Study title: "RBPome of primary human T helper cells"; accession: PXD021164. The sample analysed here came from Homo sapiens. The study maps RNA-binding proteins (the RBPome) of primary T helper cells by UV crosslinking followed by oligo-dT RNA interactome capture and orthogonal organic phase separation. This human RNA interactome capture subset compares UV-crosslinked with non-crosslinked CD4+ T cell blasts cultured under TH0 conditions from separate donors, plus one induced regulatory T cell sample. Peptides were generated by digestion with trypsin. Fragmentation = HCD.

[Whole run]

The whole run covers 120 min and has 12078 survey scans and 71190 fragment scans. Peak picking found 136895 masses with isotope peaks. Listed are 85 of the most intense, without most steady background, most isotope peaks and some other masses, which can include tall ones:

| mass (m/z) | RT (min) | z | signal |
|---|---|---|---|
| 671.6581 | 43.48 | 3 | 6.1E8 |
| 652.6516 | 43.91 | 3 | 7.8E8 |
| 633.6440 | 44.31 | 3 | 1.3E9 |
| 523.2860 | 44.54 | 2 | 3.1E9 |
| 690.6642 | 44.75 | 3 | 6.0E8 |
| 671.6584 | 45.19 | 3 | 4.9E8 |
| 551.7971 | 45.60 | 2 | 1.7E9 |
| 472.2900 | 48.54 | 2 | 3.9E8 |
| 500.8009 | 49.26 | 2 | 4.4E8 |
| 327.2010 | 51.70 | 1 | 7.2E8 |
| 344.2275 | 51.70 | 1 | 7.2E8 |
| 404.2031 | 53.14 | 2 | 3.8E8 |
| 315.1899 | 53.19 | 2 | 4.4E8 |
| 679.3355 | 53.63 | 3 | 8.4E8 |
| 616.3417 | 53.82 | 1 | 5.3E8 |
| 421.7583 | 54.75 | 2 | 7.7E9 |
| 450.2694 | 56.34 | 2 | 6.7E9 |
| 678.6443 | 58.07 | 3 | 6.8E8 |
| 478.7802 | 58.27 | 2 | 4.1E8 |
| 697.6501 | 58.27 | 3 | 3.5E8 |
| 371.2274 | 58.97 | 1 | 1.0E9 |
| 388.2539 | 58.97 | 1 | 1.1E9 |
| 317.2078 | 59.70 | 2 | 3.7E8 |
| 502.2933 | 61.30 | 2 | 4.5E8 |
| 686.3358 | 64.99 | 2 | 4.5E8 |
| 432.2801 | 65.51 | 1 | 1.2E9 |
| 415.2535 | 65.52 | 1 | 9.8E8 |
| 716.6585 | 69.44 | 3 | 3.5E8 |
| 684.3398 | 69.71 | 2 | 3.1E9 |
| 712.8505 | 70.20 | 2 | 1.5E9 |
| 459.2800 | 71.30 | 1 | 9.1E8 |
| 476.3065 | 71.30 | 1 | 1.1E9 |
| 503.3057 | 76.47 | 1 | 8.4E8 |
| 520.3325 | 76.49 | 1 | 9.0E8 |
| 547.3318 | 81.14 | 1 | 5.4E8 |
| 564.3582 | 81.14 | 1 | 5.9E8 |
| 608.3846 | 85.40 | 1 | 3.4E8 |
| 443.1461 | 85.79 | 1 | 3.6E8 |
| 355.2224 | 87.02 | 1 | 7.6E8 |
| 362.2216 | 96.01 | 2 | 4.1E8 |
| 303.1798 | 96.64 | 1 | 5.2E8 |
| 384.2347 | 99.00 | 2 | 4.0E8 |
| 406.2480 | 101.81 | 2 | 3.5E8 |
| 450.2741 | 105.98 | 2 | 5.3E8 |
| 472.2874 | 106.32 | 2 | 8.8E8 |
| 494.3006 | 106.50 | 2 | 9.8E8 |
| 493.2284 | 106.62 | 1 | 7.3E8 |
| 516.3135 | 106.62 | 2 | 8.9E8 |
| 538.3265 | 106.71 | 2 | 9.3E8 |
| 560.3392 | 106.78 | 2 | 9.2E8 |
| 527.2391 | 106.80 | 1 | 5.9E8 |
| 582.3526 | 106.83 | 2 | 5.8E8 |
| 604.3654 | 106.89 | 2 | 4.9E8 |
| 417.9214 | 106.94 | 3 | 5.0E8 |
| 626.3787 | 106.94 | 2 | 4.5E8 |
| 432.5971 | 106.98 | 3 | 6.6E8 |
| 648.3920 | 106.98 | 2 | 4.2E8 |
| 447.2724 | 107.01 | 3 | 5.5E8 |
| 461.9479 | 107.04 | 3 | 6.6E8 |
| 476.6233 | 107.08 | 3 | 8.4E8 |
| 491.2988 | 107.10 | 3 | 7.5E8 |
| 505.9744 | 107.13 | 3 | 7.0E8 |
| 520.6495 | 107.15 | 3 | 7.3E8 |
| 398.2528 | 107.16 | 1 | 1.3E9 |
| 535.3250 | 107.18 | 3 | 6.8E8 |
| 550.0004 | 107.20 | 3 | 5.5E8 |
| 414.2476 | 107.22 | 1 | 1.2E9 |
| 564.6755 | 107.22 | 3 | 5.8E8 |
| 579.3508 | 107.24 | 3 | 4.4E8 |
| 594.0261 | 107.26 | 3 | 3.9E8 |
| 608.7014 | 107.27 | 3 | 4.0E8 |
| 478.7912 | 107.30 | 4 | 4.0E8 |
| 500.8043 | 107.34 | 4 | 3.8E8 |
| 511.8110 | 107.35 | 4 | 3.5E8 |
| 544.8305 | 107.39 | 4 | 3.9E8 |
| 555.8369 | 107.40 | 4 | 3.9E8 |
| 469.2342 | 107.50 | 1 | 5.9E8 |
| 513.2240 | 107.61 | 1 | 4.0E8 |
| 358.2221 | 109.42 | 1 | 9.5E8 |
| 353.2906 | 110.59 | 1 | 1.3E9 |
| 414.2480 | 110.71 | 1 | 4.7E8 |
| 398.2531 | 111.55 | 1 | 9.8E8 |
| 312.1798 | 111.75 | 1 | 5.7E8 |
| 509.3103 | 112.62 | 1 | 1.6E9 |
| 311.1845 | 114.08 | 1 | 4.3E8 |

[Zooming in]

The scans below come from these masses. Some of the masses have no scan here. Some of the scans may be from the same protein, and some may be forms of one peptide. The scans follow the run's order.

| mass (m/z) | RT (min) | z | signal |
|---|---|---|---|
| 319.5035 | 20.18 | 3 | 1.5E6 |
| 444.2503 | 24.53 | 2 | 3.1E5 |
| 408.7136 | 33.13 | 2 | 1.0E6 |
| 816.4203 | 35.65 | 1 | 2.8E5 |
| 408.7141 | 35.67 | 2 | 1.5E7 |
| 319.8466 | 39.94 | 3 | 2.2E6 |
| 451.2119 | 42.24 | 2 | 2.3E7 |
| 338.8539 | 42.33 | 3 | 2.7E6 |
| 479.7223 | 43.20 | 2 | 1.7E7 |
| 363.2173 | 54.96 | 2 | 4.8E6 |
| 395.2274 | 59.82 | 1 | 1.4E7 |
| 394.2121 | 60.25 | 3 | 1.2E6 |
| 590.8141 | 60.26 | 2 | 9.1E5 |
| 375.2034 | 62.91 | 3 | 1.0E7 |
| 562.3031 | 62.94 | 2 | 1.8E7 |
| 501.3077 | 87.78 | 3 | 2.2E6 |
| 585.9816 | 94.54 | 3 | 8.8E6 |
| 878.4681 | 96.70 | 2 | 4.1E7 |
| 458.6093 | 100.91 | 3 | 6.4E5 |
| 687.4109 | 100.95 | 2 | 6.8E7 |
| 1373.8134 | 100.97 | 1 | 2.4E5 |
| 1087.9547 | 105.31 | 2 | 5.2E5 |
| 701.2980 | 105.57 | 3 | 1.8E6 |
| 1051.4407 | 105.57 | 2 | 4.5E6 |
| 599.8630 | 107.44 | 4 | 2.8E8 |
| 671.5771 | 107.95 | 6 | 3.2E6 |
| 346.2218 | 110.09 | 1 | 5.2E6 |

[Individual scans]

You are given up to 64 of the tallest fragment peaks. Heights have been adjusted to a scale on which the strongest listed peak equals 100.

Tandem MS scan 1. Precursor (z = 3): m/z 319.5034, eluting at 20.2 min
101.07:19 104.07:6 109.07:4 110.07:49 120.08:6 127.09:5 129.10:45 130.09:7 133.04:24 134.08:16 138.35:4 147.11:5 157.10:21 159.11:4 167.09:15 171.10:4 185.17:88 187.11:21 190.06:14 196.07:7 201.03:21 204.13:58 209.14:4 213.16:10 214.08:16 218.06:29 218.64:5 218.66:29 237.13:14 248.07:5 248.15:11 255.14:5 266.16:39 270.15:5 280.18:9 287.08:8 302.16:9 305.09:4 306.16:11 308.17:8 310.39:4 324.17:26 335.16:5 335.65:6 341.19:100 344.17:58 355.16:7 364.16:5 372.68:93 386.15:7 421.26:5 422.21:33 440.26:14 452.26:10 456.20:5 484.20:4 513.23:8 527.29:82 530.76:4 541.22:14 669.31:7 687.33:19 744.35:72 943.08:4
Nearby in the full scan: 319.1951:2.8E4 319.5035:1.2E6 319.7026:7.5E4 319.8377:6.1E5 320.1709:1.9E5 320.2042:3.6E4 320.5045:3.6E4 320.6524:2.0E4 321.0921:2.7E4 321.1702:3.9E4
Matched peaks: 147.11 = y1 | 341.19 = y2 | 171.10 = y2^2 | 440.26 = y3 | 527.29 = y4 | 687.33 = y5 | 344.17 = y5^2 | 744.35 = y6 | 372.68 = y6^2 | 422.21 = y7^2 | 213.16 = b2 | 129.10 = y1-H2O | 130.09 = y1-NH3 | 324.17 = y2-NH3 | 255.14 = y4-H2O^2 | 669.31 = y5-H2O | 335.16 = y5-H2O^2 | 335.65 = y5-NH3^2 | 364.16 = y6-NH3^2 | 185.17 = a2 | 157.10 = VG internal | 159.11 = SV-CO internal | 187.11 = SV internal | 190.06 = GC(+57.02)-CO internal | 218.06 = GC(+57.02) internal | 248.07 = C(+57.02)S internal | 287.08 = GC(+57.02)S-H2O internal | 305.09 = GC(+57.02)S internal | 541.22 = C(+57.02)SVH(+57.02) internal | 110.07 = imm. H | 133.04 = imm. C(cam)
Best hit: IVGC(+57.02)SVH(+57.02)K
ID confidence: favoured
Source protein: Heterogeneous nuclear ribonucleoproteins C1/C2 (HNRNPC, P07910) (or a close relative), if the peptide is right

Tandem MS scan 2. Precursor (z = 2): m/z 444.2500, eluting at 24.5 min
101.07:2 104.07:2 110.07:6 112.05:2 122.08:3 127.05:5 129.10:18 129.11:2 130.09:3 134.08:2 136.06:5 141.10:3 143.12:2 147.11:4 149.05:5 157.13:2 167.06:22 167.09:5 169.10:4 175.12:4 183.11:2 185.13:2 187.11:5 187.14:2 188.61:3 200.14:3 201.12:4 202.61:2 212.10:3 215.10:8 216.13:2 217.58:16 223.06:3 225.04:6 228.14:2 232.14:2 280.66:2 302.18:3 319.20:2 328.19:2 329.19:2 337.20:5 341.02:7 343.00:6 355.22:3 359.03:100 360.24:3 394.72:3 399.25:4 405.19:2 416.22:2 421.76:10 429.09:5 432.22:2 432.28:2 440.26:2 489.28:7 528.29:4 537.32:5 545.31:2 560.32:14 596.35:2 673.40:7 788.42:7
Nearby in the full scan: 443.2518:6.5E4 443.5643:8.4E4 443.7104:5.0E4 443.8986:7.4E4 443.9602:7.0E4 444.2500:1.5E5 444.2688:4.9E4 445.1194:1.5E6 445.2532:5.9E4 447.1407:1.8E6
Matched peaks: 147.11 = y1 | 360.24 = y3 | 489.28 = y4 | 560.32 = y5 | 280.66 = y5^2 | 673.40 = y6 | 337.20 = y6^2 | 788.42 = y7 | 394.72 = y7^2 | 215.10 = b2 | 328.19 = b3 | 129.10 = y1-H2O | 130.09 = y1-NH3 | 187.11 = a2 | 129.11 = imm. R
Best hit: VDIAEGRK
ID confidence: secure
Source protein: Eukaryotic translation initiation factor 4H (EIF4H, Q15056)

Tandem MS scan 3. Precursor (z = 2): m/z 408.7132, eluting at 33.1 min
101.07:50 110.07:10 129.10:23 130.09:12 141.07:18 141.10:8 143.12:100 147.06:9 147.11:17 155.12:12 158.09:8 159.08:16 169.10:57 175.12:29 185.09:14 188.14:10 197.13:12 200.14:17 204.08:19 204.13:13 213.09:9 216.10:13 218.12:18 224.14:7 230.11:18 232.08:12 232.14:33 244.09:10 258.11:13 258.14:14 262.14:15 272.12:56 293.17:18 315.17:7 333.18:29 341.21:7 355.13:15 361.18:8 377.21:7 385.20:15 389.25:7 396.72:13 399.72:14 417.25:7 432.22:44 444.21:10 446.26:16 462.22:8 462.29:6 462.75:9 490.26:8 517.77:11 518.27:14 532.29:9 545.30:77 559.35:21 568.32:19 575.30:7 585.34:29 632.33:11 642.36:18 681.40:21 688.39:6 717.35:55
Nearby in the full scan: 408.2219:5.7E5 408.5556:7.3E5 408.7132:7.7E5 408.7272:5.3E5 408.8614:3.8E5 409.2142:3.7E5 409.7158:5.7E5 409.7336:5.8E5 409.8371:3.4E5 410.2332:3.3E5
Matched peaks: 175.12 = y1 | 232.14 = y2 | 361.18 = y3 | 432.22 = y4 | 545.30 = y5 | 717.35 = y6 | 272.12 = b2 | 158.09 = y1-NH3
Best hit: VD(+57.02)IAEGR
ID confidence: probable
Source protein: Eukaryotic translation initiation factor 4H (EIF4H, Q15056)

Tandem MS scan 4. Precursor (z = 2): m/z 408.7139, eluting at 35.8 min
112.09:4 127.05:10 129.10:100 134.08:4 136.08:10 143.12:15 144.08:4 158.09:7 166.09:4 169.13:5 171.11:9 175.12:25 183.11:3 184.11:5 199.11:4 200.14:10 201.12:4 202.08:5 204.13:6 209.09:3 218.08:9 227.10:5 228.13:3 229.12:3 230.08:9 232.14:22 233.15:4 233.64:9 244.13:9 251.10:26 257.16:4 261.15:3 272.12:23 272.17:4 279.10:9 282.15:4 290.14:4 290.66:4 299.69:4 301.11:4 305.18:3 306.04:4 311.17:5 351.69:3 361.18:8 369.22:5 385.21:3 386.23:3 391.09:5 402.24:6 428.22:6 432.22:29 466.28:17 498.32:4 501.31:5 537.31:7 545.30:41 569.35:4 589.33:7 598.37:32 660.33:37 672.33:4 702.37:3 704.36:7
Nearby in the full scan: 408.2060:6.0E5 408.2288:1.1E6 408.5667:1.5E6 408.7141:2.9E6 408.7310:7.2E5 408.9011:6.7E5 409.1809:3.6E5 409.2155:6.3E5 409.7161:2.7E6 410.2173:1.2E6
The same precursor as scan 3, but 3 min later. A modification may sit on another residue here, which would move the fragments between the two sites. The peaks in common include scan 3's b2, y1, y2, y3, y4 and y5.
Matched peaks: 175.12 = y1 | 232.14 = y2 | 361.18 = y3 | 432.22 = y4 | 545.30 = y5 | 660.33 = y6 | 272.12 = b2 | 158.09 = y1-NH3 | 129.10 = a1 | 244.13 = a2 | 201.12 = DI-CO internal | 229.12 = DI internal | 112.09 = imm. R-NH3
Best hit: (+57.02)-VDIAEGR
ID confidence: probable
Source protein: Eukaryotic translation initiation factor 4H (EIF4H, Q15056)

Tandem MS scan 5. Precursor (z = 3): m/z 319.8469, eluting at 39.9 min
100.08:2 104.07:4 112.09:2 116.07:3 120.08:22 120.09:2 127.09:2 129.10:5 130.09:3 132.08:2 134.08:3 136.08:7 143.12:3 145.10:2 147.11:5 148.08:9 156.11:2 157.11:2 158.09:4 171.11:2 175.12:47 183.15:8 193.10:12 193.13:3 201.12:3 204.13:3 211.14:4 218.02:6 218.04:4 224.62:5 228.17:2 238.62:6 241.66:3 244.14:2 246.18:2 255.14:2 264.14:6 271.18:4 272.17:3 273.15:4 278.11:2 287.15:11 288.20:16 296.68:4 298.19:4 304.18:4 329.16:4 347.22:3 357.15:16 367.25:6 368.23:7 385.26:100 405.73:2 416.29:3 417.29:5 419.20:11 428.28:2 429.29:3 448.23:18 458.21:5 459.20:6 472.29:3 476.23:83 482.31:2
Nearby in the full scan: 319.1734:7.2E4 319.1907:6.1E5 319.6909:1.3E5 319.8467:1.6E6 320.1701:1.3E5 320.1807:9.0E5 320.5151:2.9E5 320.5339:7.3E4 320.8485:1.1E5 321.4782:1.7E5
Matched peaks: 175.12 = y1 | 288.20 = y2 | 385.26 = y3 | 193.13 = y3^2 | 482.31 = y4 | 241.66 = y4^2 | 405.73 = y7^2 | 304.18 = b2 | 419.20 = b3 | 476.23 = b4 | 238.62 = b4^2 | 287.15 = b5^2 | 157.11 = y1-H2O | 158.09 = y1-NH3 | 271.18 = y2-NH3 | 367.25 = y3-H2O | 368.23 = y3-NH3 | 458.21 = b4-H2O | 459.20 = b4-NH3 | 448.23 = a4 | 183.15 = PL-CO internal | 211.14 = PL internal | 329.16 = RDG internal | 112.09 = imm. R-NH3 | 120.08 = imm. F
Best hit: FRDGPPLR
ID confidence: secure
Source protein: Eukaryotic translation initiation factor 4H (EIF4H, Q15056)

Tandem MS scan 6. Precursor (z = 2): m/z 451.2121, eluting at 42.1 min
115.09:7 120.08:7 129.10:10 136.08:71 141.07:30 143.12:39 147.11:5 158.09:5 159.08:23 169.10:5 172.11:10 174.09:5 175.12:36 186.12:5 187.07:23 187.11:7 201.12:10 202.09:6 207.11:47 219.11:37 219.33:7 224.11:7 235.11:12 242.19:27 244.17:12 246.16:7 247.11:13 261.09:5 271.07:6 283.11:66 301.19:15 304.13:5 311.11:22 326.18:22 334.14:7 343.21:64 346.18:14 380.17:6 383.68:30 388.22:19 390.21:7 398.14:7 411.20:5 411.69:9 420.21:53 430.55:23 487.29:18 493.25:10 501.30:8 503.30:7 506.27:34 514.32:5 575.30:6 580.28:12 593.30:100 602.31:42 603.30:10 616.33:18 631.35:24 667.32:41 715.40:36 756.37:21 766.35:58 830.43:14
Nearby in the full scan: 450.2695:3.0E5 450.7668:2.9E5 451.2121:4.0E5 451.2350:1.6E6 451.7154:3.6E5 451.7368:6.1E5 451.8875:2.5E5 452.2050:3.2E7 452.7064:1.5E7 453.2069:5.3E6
Matched peaks: 175.12 = y1 | 346.18 = y4 | 493.25 = y5 | 580.28 = y6 | 667.32 = y7 | 235.11 = b2 | 158.09 = y1-NH3 | 304.13 = b3-H2O | 207.11 = a2 | 120.08 = imm. F | 136.08 = imm. Y
Best hit: AYSSFGGGR
ID confidence: secure
Source protein: Eukaryotic translation initiation factor 4H (EIF4H, Q15056)
Probable co-eluting peptide: M(+15.99)YSYPAR/2 at m/z 452.20, with 246.16 = y2 | 311.11 = b2 | 343.21 = y3 | 398.14 = b3 | 506.27 = y4 | 593.30 = y5 | 756.37 = y6

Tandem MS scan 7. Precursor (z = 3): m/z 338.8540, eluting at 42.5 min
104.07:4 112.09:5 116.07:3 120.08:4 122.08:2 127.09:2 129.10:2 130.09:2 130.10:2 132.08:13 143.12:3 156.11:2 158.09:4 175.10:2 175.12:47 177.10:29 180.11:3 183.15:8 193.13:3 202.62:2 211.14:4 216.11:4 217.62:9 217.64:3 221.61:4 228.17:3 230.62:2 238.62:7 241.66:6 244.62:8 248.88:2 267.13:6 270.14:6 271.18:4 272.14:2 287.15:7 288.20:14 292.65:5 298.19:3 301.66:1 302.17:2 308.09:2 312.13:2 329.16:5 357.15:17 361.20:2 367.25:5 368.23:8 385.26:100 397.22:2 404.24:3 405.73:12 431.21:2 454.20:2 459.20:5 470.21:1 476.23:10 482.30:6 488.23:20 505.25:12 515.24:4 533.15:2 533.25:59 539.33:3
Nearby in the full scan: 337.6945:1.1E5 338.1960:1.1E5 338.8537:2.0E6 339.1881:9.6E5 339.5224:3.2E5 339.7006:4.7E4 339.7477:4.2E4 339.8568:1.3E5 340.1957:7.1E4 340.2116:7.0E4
Relative to scan 5, the neutral mass is about 57.02 Da heavier. Recurring here: scan 5's y1, y2, y3, y3^2, y4, y4^2 and y7^2. Moved by the same mass, divided by the ion's charge: that scan's b2 to 361.20, b3 to 476.23, b4 to 533.25, b4^2 to 267.13.
Matched peaks: 175.12 = y1 | 288.20 = y2 | 385.26 = y3 | 193.13 = y3^2 | 482.30 = y4 | 241.66 = y4^2 | 539.33 = y5 | 405.73 = y7^2 | 361.20 = b2 | 476.23 = b3 | 238.62 = b3^2 | 533.25 = b4 | 267.13 = b4^2 | 158.09 = y1-NH3 | 271.18 = y2-NH3 | 367.25 = y3-H2O | 368.23 = y3-NH3 | 397.22 = y7-NH3^2 | 459.20 = b3-NH3 | 515.24 = b4-H2O | 177.10 = a1 | 505.25 = a4 | 183.15 = PL-CO internal | 211.14 = PL internal | 272.14 = RD internal | 329.16 = RDG internal | 112.09 = imm. R-NH3 | 120.08 = imm. F
Best hit: (+57.02)-FRDGPPLR
ID confidence: probable
Source protein: Eukaryotic translation initiation factor 4H (EIF4H, Q15056)

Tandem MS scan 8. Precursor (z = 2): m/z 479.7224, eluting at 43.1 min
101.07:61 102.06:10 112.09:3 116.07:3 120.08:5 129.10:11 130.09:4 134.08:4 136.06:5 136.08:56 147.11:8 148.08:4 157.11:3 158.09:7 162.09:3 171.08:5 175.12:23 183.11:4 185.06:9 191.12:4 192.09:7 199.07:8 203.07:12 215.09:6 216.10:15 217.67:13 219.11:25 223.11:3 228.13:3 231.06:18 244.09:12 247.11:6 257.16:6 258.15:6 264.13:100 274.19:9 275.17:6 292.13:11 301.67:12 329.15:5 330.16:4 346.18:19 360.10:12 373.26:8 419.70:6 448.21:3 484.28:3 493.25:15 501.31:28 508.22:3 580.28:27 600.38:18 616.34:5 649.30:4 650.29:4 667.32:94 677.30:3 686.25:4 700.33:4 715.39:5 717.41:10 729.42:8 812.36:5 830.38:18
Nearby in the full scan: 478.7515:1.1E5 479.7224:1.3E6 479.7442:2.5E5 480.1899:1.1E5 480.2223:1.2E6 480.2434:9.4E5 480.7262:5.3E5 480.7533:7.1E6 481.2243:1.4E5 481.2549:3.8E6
Against scan 6, this peptide measures about 57.02 Da heavier. Shared peaks include that scan's y1, y4, y5, y6 and y7. Moved by the same mass: scan 6's b2 to 292.13.
Matched peaks: 175.12 = y1 | 346.18 = y4 | 493.25 = y5 | 580.28 = y6 | 667.32 = y7 | 830.38 = y8 | 292.13 = b2 | 157.11 = y1-H2O | 158.09 = y1-NH3 | 329.15 = y4-NH3 | 650.29 = y7-NH3 | 812.36 = y8-H2O | 101.07 = a1 | 264.13 = a2 | 112.09 = imm. R-NH3 | 120.08 = imm. F | 136.08 = imm. Y
Best hit: (+57.02)-AYSSFGGGR
ID confidence: probable
Source protein: Eukaryotic translation initiation factor 4H (EIF4H, Q15056)

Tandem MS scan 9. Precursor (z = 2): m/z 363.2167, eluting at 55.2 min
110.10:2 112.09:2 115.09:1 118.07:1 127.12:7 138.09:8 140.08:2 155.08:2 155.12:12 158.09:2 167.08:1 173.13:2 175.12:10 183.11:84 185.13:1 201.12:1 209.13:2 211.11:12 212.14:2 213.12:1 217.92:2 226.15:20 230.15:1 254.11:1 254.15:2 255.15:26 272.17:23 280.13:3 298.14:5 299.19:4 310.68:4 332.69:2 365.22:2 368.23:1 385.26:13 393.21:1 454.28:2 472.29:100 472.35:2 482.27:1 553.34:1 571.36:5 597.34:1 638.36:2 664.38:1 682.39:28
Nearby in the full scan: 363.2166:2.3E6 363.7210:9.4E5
Matched peaks: 175.12 = y1 | 272.17 = y2 | 385.26 = y3 | 571.36 = y5 | 155.08 = b2 | 158.09 = y1-NH3 | 255.15 = y2-NH3 | 368.23 = y3-NH3 | 553.34 = y5-H2O | 112.09 = imm. R-NH3
Best hit: AT(-18.01)SVLPR
ID confidence: uncertain
Next best: AT(-18.01)VSLPR (outside chance)
Source protein: Spermatogenesis-associated protein 7 (SPATA7, Q9P0W8), if the peptide is right

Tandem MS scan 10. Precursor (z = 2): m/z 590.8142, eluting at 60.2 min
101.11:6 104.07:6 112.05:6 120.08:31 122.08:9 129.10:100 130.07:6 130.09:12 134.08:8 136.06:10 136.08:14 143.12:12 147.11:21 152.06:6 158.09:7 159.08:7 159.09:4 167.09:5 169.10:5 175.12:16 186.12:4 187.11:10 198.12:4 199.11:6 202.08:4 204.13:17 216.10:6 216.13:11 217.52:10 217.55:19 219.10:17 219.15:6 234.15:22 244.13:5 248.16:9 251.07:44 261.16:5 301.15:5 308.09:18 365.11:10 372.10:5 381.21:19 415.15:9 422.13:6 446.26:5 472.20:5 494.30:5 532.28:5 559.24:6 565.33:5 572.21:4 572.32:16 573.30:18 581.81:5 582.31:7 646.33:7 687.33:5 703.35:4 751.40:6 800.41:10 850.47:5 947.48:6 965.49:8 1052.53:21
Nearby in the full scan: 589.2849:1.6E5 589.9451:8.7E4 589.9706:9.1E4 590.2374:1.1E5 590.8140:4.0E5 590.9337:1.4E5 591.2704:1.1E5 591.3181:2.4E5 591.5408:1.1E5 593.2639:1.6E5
Matched peaks: 147.11 = y1 | 234.15 = y2 | 381.21 = y3 | 494.30 = y4 | 565.33 = y5 | 751.40 = y6 | 850.47 = y7 | 965.49 = y8 | 1052.53 = y9 | 216.13 = b2 | 687.33 = b6 | 800.41 = b7 | 947.48 = b8 | 129.10 = y1-H2O | 130.09 = y1-NH3 | 198.12 = b2-H2O | 199.11 = b2-NH3 | 101.11 = a1 | 581.81 = precursor-H2O^2 | 582.31 = precursor-NH3^2 | 472.20 = DVE(+57.02)A internal | 120.08 = imm. F
Best hit: KSDVE(+57.02)AIFSK
ID confidence: probable
Source protein: Heterogeneous nuclear ribonucleoproteins C1/C2 (HNRNPC, P07910) (or a close relative)

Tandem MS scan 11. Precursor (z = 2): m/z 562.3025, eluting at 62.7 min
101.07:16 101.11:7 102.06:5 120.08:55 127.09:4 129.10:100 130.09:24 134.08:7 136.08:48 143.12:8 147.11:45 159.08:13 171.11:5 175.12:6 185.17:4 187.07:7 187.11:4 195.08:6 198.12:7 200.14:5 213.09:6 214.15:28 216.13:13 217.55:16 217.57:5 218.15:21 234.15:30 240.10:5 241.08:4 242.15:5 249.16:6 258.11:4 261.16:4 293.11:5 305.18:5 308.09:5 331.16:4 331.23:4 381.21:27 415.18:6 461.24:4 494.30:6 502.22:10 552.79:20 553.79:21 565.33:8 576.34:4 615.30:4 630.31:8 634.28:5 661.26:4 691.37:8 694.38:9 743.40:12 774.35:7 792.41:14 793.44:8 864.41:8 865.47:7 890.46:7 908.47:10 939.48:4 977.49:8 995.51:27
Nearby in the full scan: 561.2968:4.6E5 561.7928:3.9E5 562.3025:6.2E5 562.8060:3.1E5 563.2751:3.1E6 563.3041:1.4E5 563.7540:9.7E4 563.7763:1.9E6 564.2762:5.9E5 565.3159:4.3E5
Compared with scan 10, this peptide measures about 57.02 Da lighter. Recurring here: that scan's b2, y1, y2, y3, y4 and y5. Shifted by that mass: scan 10's b6 to 630.31, b7 to 743.40, b8 to 890.46, y6 to 694.38, y7 to 793.44.
Matched peaks: 147.11 = y1 | 234.15 = y2 | 381.21 = y3 | 494.30 = y4 | 565.33 = y5 | 694.38 = y6 | 793.44 = y7 | 908.47 = y8 | 995.51 = y9 | 216.13 = b2 | 331.16 = b3 | 630.31 = b6 | 743.40 = b7 | 890.46 = b8 | 977.49 = b9 | 129.10 = y1-H2O | 130.09 = y1-NH3 | 198.12 = b2-H2O | 101.11 = a1 | 553.79 = precursor-NH3^2 | 415.18 = DVEA internal | 461.24 = EAIF internal | 102.06 = imm. E | 120.08 = imm. F
Best hit: KSDVEAIFSK
ID confidence: secure
Source protein: Heterogeneous nuclear ribonucleoproteins C1/C2 (HNRNPC, P07910) (or a close relative)
Probable co-eluting peptide: DAFTDSAISAK/2 at m/z 563.28, with 187.07 = b2 | 218.15 = y2 | 305.18 = y3 | 576.34 = y6 | 792.41 = y8 | 939.48 = y9

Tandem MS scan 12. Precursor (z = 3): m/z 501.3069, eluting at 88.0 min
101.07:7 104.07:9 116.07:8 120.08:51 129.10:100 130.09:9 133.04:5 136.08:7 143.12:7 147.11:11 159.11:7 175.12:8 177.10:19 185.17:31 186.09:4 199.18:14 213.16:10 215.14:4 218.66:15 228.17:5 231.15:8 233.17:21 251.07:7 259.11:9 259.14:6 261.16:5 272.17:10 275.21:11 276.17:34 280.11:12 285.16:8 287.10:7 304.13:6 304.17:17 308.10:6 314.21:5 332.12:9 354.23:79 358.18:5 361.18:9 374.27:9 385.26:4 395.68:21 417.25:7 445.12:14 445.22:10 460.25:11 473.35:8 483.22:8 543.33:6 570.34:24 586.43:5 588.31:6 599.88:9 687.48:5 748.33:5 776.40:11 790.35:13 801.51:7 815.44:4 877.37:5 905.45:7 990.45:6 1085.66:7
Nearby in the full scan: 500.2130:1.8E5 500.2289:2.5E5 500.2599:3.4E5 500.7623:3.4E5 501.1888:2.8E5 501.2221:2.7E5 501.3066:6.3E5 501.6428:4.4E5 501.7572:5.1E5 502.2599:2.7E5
Matched peaks: 147.11 = y1 | 275.21 = y2 | 374.27 = y3 | 473.35 = y4 | 586.43 = y5 | 687.48 = y6 | 801.51 = y7 | 1085.66 = y10 | 543.33 = y10^2 | 599.88 = y11^2 | 304.17 = b2 | 417.25 = b3 | 588.31 = b5 | 815.44 = b7 | 130.09 = y1-NH3 | 129.10 = a1 | 276.17 = a2 | 285.16 = IGN internal | 314.21 = TLV internal | 120.08 = imm. F
Best hit: (+57.02)-VFIGNLNTLVVKK
ID confidence: favoured
Source protein: Heterogeneous nuclear ribonucleoproteins C1/C2 (HNRNPC, P07910) (or a close relative), if the peptide is right

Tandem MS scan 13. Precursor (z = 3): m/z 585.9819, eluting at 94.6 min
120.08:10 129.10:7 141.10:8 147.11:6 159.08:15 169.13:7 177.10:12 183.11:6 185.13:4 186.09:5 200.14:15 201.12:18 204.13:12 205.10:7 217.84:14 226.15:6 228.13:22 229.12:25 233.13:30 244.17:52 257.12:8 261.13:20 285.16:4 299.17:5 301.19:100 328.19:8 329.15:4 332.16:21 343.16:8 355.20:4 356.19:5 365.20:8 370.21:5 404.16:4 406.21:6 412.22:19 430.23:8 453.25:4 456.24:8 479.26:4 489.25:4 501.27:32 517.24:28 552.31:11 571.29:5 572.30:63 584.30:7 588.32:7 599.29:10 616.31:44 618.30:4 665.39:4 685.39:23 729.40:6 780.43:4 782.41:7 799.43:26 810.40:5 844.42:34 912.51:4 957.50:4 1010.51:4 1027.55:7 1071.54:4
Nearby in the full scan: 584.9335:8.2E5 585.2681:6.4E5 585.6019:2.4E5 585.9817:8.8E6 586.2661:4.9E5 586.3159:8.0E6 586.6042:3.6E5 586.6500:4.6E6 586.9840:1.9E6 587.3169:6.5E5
Matched peaks: 147.11 = y1 | 244.17 = y2 | 430.23 = y3 | 501.27 = y4 | 572.30 = y5 | 685.39 = y6 | 799.43 = y7 | 912.51 = y8 | 1027.55 = y9 | 261.13 = b2 | 332.16 = b3 | 517.24 = b5 | 616.31 = b6 | 729.40 = b7 | 844.42 = b8 | 957.50 = b9 | 1071.54 = b10 | 129.10 = y1-H2O | 226.15 = y2-H2O | 412.22 = y3-H2O | 782.41 = y7-NH3 | 1010.51 = y9-NH3 | 453.25 = b5-CH4SO | 552.31 = b6-CH4SO | 599.29 = b6-NH3 | 665.39 = b7-CH4SO | 233.13 = a2 | 489.25 = a5 | 588.32 = a6 | 185.13 = IA internal | 186.09 = GQ internal | 200.14 = QV-CO internal | 201.12 = LD-CO internal | 228.13 = QV internal | 229.12 = LD internal | 257.12 = AGQ internal | 285.16 = GQV internal | 299.17 = NLA internal | 328.19 = VLD internal | 329.15 = AAE(+57.02) internal | 343.16 = DIN internal | 356.19 = AGQV internal | 370.21 = IAGQ internal | 456.24 = QVLD internal
Best hit: M(+15.99)IAGQVLDINLAAE(+57.02)PK
ID confidence: favoured
Source protein: Heterogeneous nuclear ribonucleoproteins C1/C2 (HNRNPC, P07910), if the peptide is right

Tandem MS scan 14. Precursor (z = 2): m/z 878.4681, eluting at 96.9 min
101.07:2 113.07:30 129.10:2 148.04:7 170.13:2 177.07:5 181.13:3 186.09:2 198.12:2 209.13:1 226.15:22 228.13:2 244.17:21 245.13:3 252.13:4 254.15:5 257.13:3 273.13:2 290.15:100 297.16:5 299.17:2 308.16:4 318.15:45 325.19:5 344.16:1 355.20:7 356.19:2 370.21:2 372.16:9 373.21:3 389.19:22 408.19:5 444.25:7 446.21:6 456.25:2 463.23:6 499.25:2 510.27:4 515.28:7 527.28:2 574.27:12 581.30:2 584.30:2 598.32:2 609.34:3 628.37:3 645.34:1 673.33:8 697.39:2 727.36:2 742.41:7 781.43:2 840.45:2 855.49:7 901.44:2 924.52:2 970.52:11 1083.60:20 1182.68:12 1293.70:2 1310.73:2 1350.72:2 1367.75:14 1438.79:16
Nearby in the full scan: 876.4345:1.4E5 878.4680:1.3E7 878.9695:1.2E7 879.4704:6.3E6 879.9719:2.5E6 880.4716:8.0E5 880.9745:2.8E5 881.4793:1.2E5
Matched peaks: 244.17 = y2 | 373.21 = y3 | 444.25 = y4 | 515.28 = y5 | 628.37 = y6 | 742.41 = y7 | 855.49 = y8 | 970.52 = y9 | 1083.60 = y10 | 1182.68 = y11 | 1310.73 = y12 | 1367.75 = y13 | 1438.79 = y14 | 318.15 = b2 | 389.19 = b3 | 446.21 = b4 | 574.27 = b5 | 673.33 = b6 | 901.44 = b8 | 129.10 = y1-H2O | 226.15 = y2-H2O | 355.20 = y3-H2O | 1293.70 = y12-NH3 | 1350.72 = y13-NH3 | 254.15 = b2-CH4SO | 325.19 = b3-CH4SO | 510.27 = b5-CH4SO | 609.34 = b6-CH4SO | 177.07 = a1 | 290.15 = a2 | 645.34 = a6 | 186.09 = GQ internal | 228.13 = QV internal | 257.13 = AGQ internal | 299.17 = NLA internal | 356.19 = AGQV internal | 370.21 = IAGQ internal | 456.25 = QVLD internal | 101.07 = imm. Q
Best hit: (+57.02)-M(+15.99)IAGQVLDINLAAEPK
ID confidence: favoured
Source protein: Heterogeneous nuclear ribonucleoproteins C1/C2 (HNRNPC, P07910), if the peptide is right

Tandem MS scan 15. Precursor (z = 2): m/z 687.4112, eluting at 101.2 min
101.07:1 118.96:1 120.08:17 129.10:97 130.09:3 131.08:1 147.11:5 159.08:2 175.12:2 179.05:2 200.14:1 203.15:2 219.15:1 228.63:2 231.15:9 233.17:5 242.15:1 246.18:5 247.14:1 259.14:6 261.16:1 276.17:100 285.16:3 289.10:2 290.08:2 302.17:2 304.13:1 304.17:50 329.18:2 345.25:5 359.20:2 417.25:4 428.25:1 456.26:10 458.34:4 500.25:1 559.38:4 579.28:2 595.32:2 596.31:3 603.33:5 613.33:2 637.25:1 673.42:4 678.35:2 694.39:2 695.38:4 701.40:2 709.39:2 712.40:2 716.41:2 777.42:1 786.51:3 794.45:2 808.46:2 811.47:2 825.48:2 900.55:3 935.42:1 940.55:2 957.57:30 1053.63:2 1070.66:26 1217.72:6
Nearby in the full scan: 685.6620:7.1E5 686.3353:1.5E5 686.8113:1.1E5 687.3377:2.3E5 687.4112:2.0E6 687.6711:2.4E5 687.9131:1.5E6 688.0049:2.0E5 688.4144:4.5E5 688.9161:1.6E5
Matched peaks: 147.11 = y1 | 246.18 = y2 | 345.25 = y3 | 458.34 = y4 | 559.38 = y5 | 673.42 = y6 | 786.51 = y7 | 900.55 = y8 | 957.57 = y9 | 1070.66 = y10 | 1217.72 = y11 | 304.17 = b2 | 417.25 = b3 | 701.40 = b6 | 130.09 = y1-NH3 | 940.55 = y9-NH3 | 1053.63 = y10-NH3 | 456.26 = b4-H2O | 129.10 = a1 | 276.17 = a2 | 233.17 = FI-CO internal | 261.16 = FI internal | 285.16 = IGN internal | 329.18 = LNT internal | 428.25 = NTLV internal | 120.08 = imm. F
Best hit: (+57.02)-VFIGNLNTLVVK
ID confidence: probable
Source protein: Heterogeneous nuclear ribonucleoproteins C1/C2 (HNRNPC, P07910) (or a close relative)

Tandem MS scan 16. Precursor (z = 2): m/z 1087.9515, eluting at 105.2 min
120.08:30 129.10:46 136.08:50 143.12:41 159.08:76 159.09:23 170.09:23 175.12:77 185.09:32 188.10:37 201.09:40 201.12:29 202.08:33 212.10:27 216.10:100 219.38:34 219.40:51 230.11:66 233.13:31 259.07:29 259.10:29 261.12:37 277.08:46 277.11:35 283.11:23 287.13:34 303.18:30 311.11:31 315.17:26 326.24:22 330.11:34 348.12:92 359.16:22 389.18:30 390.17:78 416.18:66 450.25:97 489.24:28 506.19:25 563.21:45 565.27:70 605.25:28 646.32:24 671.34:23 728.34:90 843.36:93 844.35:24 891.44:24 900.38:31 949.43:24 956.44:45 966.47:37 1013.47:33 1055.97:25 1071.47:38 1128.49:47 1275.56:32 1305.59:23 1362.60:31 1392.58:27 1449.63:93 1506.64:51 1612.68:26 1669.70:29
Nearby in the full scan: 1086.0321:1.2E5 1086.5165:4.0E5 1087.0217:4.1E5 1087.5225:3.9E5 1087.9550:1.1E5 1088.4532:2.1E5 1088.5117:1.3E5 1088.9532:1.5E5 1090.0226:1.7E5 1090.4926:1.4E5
Matched peaks: 175.12 = y1 | 303.18 = y2 | 450.25 = y3 | 565.27 = y4 | 728.34 = y5 | 843.36 = y6 | 956.44 = y7 | 1128.49 = y8 | 1275.56 = y9 | 1362.60 = y10 | 1449.63 = y11 | 1506.64 = y12 | 1669.70 = y13 | 159.08 = b2 | 230.11 = b3 | 359.16 = b4 | 506.19 = b5 | 212.10 = b3-H2O | 201.09 = AE internal | 259.07 = EM(+15.99)-H2O internal | 277.08 = EM(+15.99) internal | 283.11 = M(+15.99)Y-CO internal | 311.11 = M(+15.99)Y internal | 330.11 = AEM(+15.99)-H2O internal | 348.12 = AEM(+15.99) internal | 120.08 = imm. F | 136.08 = imm. Y
Best hit: SAAEM(+15.99)YGSSFD(+57.02)LDYDFQR
ID confidence: uncertain
Next best: SAAEM(+15.99)YGSSFDLD(+57.02)YDFQR (outside chance)
Source protein: a variant or close relative of Heterogeneous nuclear ribonucleoproteins C1/C2 (HNRNPC, P07910), if the peptide is right

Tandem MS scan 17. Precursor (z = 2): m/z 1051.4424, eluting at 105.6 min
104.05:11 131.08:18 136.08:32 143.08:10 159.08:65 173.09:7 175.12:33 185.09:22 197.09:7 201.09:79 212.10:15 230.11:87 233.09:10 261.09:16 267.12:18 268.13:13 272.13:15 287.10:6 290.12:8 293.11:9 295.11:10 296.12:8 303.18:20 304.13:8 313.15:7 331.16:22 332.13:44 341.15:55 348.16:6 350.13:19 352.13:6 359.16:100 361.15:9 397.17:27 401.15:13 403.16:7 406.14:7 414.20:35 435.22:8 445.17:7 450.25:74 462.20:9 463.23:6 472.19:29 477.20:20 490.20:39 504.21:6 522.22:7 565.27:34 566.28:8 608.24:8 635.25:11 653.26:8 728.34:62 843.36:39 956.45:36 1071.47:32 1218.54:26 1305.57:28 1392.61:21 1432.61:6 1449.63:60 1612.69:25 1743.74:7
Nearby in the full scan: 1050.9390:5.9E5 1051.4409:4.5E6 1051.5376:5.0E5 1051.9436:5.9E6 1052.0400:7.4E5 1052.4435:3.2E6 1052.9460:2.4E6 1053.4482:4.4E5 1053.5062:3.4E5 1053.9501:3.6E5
Matched peaks: 175.12 = y1 | 303.18 = y2 | 450.25 = y3 | 565.27 = y4 | 728.34 = y5 | 843.36 = y6 | 956.45 = y7 | 1071.47 = y8 | 1218.54 = y9 | 1305.57 = y10 | 1392.61 = y11 | 1449.63 = y12 | 1612.69 = y13 | 1743.74 = y14 | 159.08 = b2 | 230.11 = b3 | 359.16 = b4 | 490.20 = b5 | 653.26 = b6 | 1432.61 = y12-NH3 | 212.10 = b3-H2O | 341.15 = b4-H2O | 472.19 = b5-H2O | 635.25 = b6-H2O | 131.08 = a2 | 331.16 = a4 | 462.20 = a5 | 143.08 = AA internal | 173.09 = AE-CO internal | 201.09 = AE internal | 233.09 = EM-CO internal | 261.09 = EM internal | 267.12 = MY-CO internal | 295.11 = MY internal | 332.13 = AEM internal | 350.13 = SFD internal | 352.13 = MYG internal | 403.16 = AAEM internal | 104.05 = imm. M | 136.08 = imm. Y
Best hit: SAAEMYGSSFDLDYDFQR
ID confidence: secure
Source protein: a variant or close relative of Heterogeneous nuclear ribonucleoproteins C1/C2 (HNRNPC, P07910)

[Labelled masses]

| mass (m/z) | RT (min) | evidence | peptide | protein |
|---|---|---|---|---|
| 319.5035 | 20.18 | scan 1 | IVGC(+57.02)SVH(+57.02)K (uncertain) | HNRNPC (or a close relative), if the peptide is right |
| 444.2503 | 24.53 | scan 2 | VDIAEGRK | EIF4H |
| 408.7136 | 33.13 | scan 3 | VD(+57.02)IAEGR | EIF4H |
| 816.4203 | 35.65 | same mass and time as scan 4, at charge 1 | (+57.02)-VDIAEGR | EIF4H |
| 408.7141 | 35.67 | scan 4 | (+57.02)-VDIAEGR | EIF4H |
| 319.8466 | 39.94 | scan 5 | FRDGPPLR | EIF4H |
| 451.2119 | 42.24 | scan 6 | AYSSFGGGR | EIF4H |
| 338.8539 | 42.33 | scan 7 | (+57.02)-FRDGPPLR | EIF4H |
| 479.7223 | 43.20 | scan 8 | (+57.02)-AYSSFGGGR | EIF4H |
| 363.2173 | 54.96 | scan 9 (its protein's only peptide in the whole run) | AT(-18.01)SVLPR (uncertain) | SPATA7, if the peptide is right (rests on one peptide) |
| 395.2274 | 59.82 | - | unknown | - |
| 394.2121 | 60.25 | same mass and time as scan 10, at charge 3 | KSDVE(+57.02)AIFSK | HNRNPC (or a close relative) |
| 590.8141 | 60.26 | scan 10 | KSDVE(+57.02)AIFSK | HNRNPC (or a close relative) |
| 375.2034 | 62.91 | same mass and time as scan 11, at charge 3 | KSDVEAIFSK | HNRNPC (or a close relative) |
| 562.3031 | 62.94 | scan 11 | KSDVEAIFSK | HNRNPC (or a close relative) |
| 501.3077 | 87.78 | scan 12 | (+57.02)-VFIGNLNTLVVKK (uncertain) | HNRNPC (or a close relative), if the peptide is right |
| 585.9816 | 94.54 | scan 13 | M(+15.99)IAGQVLDINLAAE(+57.02)PK (uncertain) | HNRNPC, if the peptide is right |
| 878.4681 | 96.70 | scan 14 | (+57.02)-M(+15.99)IAGQVLDINLAAEPK (uncertain) | HNRNPC, if the peptide is right |
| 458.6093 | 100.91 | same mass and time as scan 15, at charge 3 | (+57.02)-VFIGNLNTLVVK | HNRNPC (or a close relative) |
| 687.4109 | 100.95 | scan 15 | (+57.02)-VFIGNLNTLVVK | HNRNPC (or a close relative) |
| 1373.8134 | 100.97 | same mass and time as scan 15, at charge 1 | (+57.02)-VFIGNLNTLVVK | HNRNPC (or a close relative) |
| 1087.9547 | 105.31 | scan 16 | SAAEM(+15.99)YGSSFD(+57.02)LDYDFQR (uncertain) | a variant or close relative of HNRNPC, if the peptide is right |
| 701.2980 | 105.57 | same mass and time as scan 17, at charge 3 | SAAEMYGSSFDLDYDFQR | a variant or close relative of HNRNPC |
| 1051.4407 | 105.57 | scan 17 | SAAEMYGSSFDLDYDFQR | a variant or close relative of HNRNPC |
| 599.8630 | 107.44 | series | probably an ethoxylated polymer, in a series with steps of C2H4O | - |
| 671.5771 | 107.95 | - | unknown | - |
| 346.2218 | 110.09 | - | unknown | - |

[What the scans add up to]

- Scans 2, 3, 4, 5, 6, 7 and 8: 4 peptides of Eukaryotic translation initiation factor 4H (EIF4H, Q15056). These scans cover residues 11-19, 113-120 and 184-191 of its 248 residues.
- Scans 10, 11, 15 and 17: 3 peptides of Heterogeneous nuclear ribonucleoproteins C1/C2 (HNRNPC, P07910) or of its close relatives. Scans 1, 12, 13, 14 and 16 may belong here too.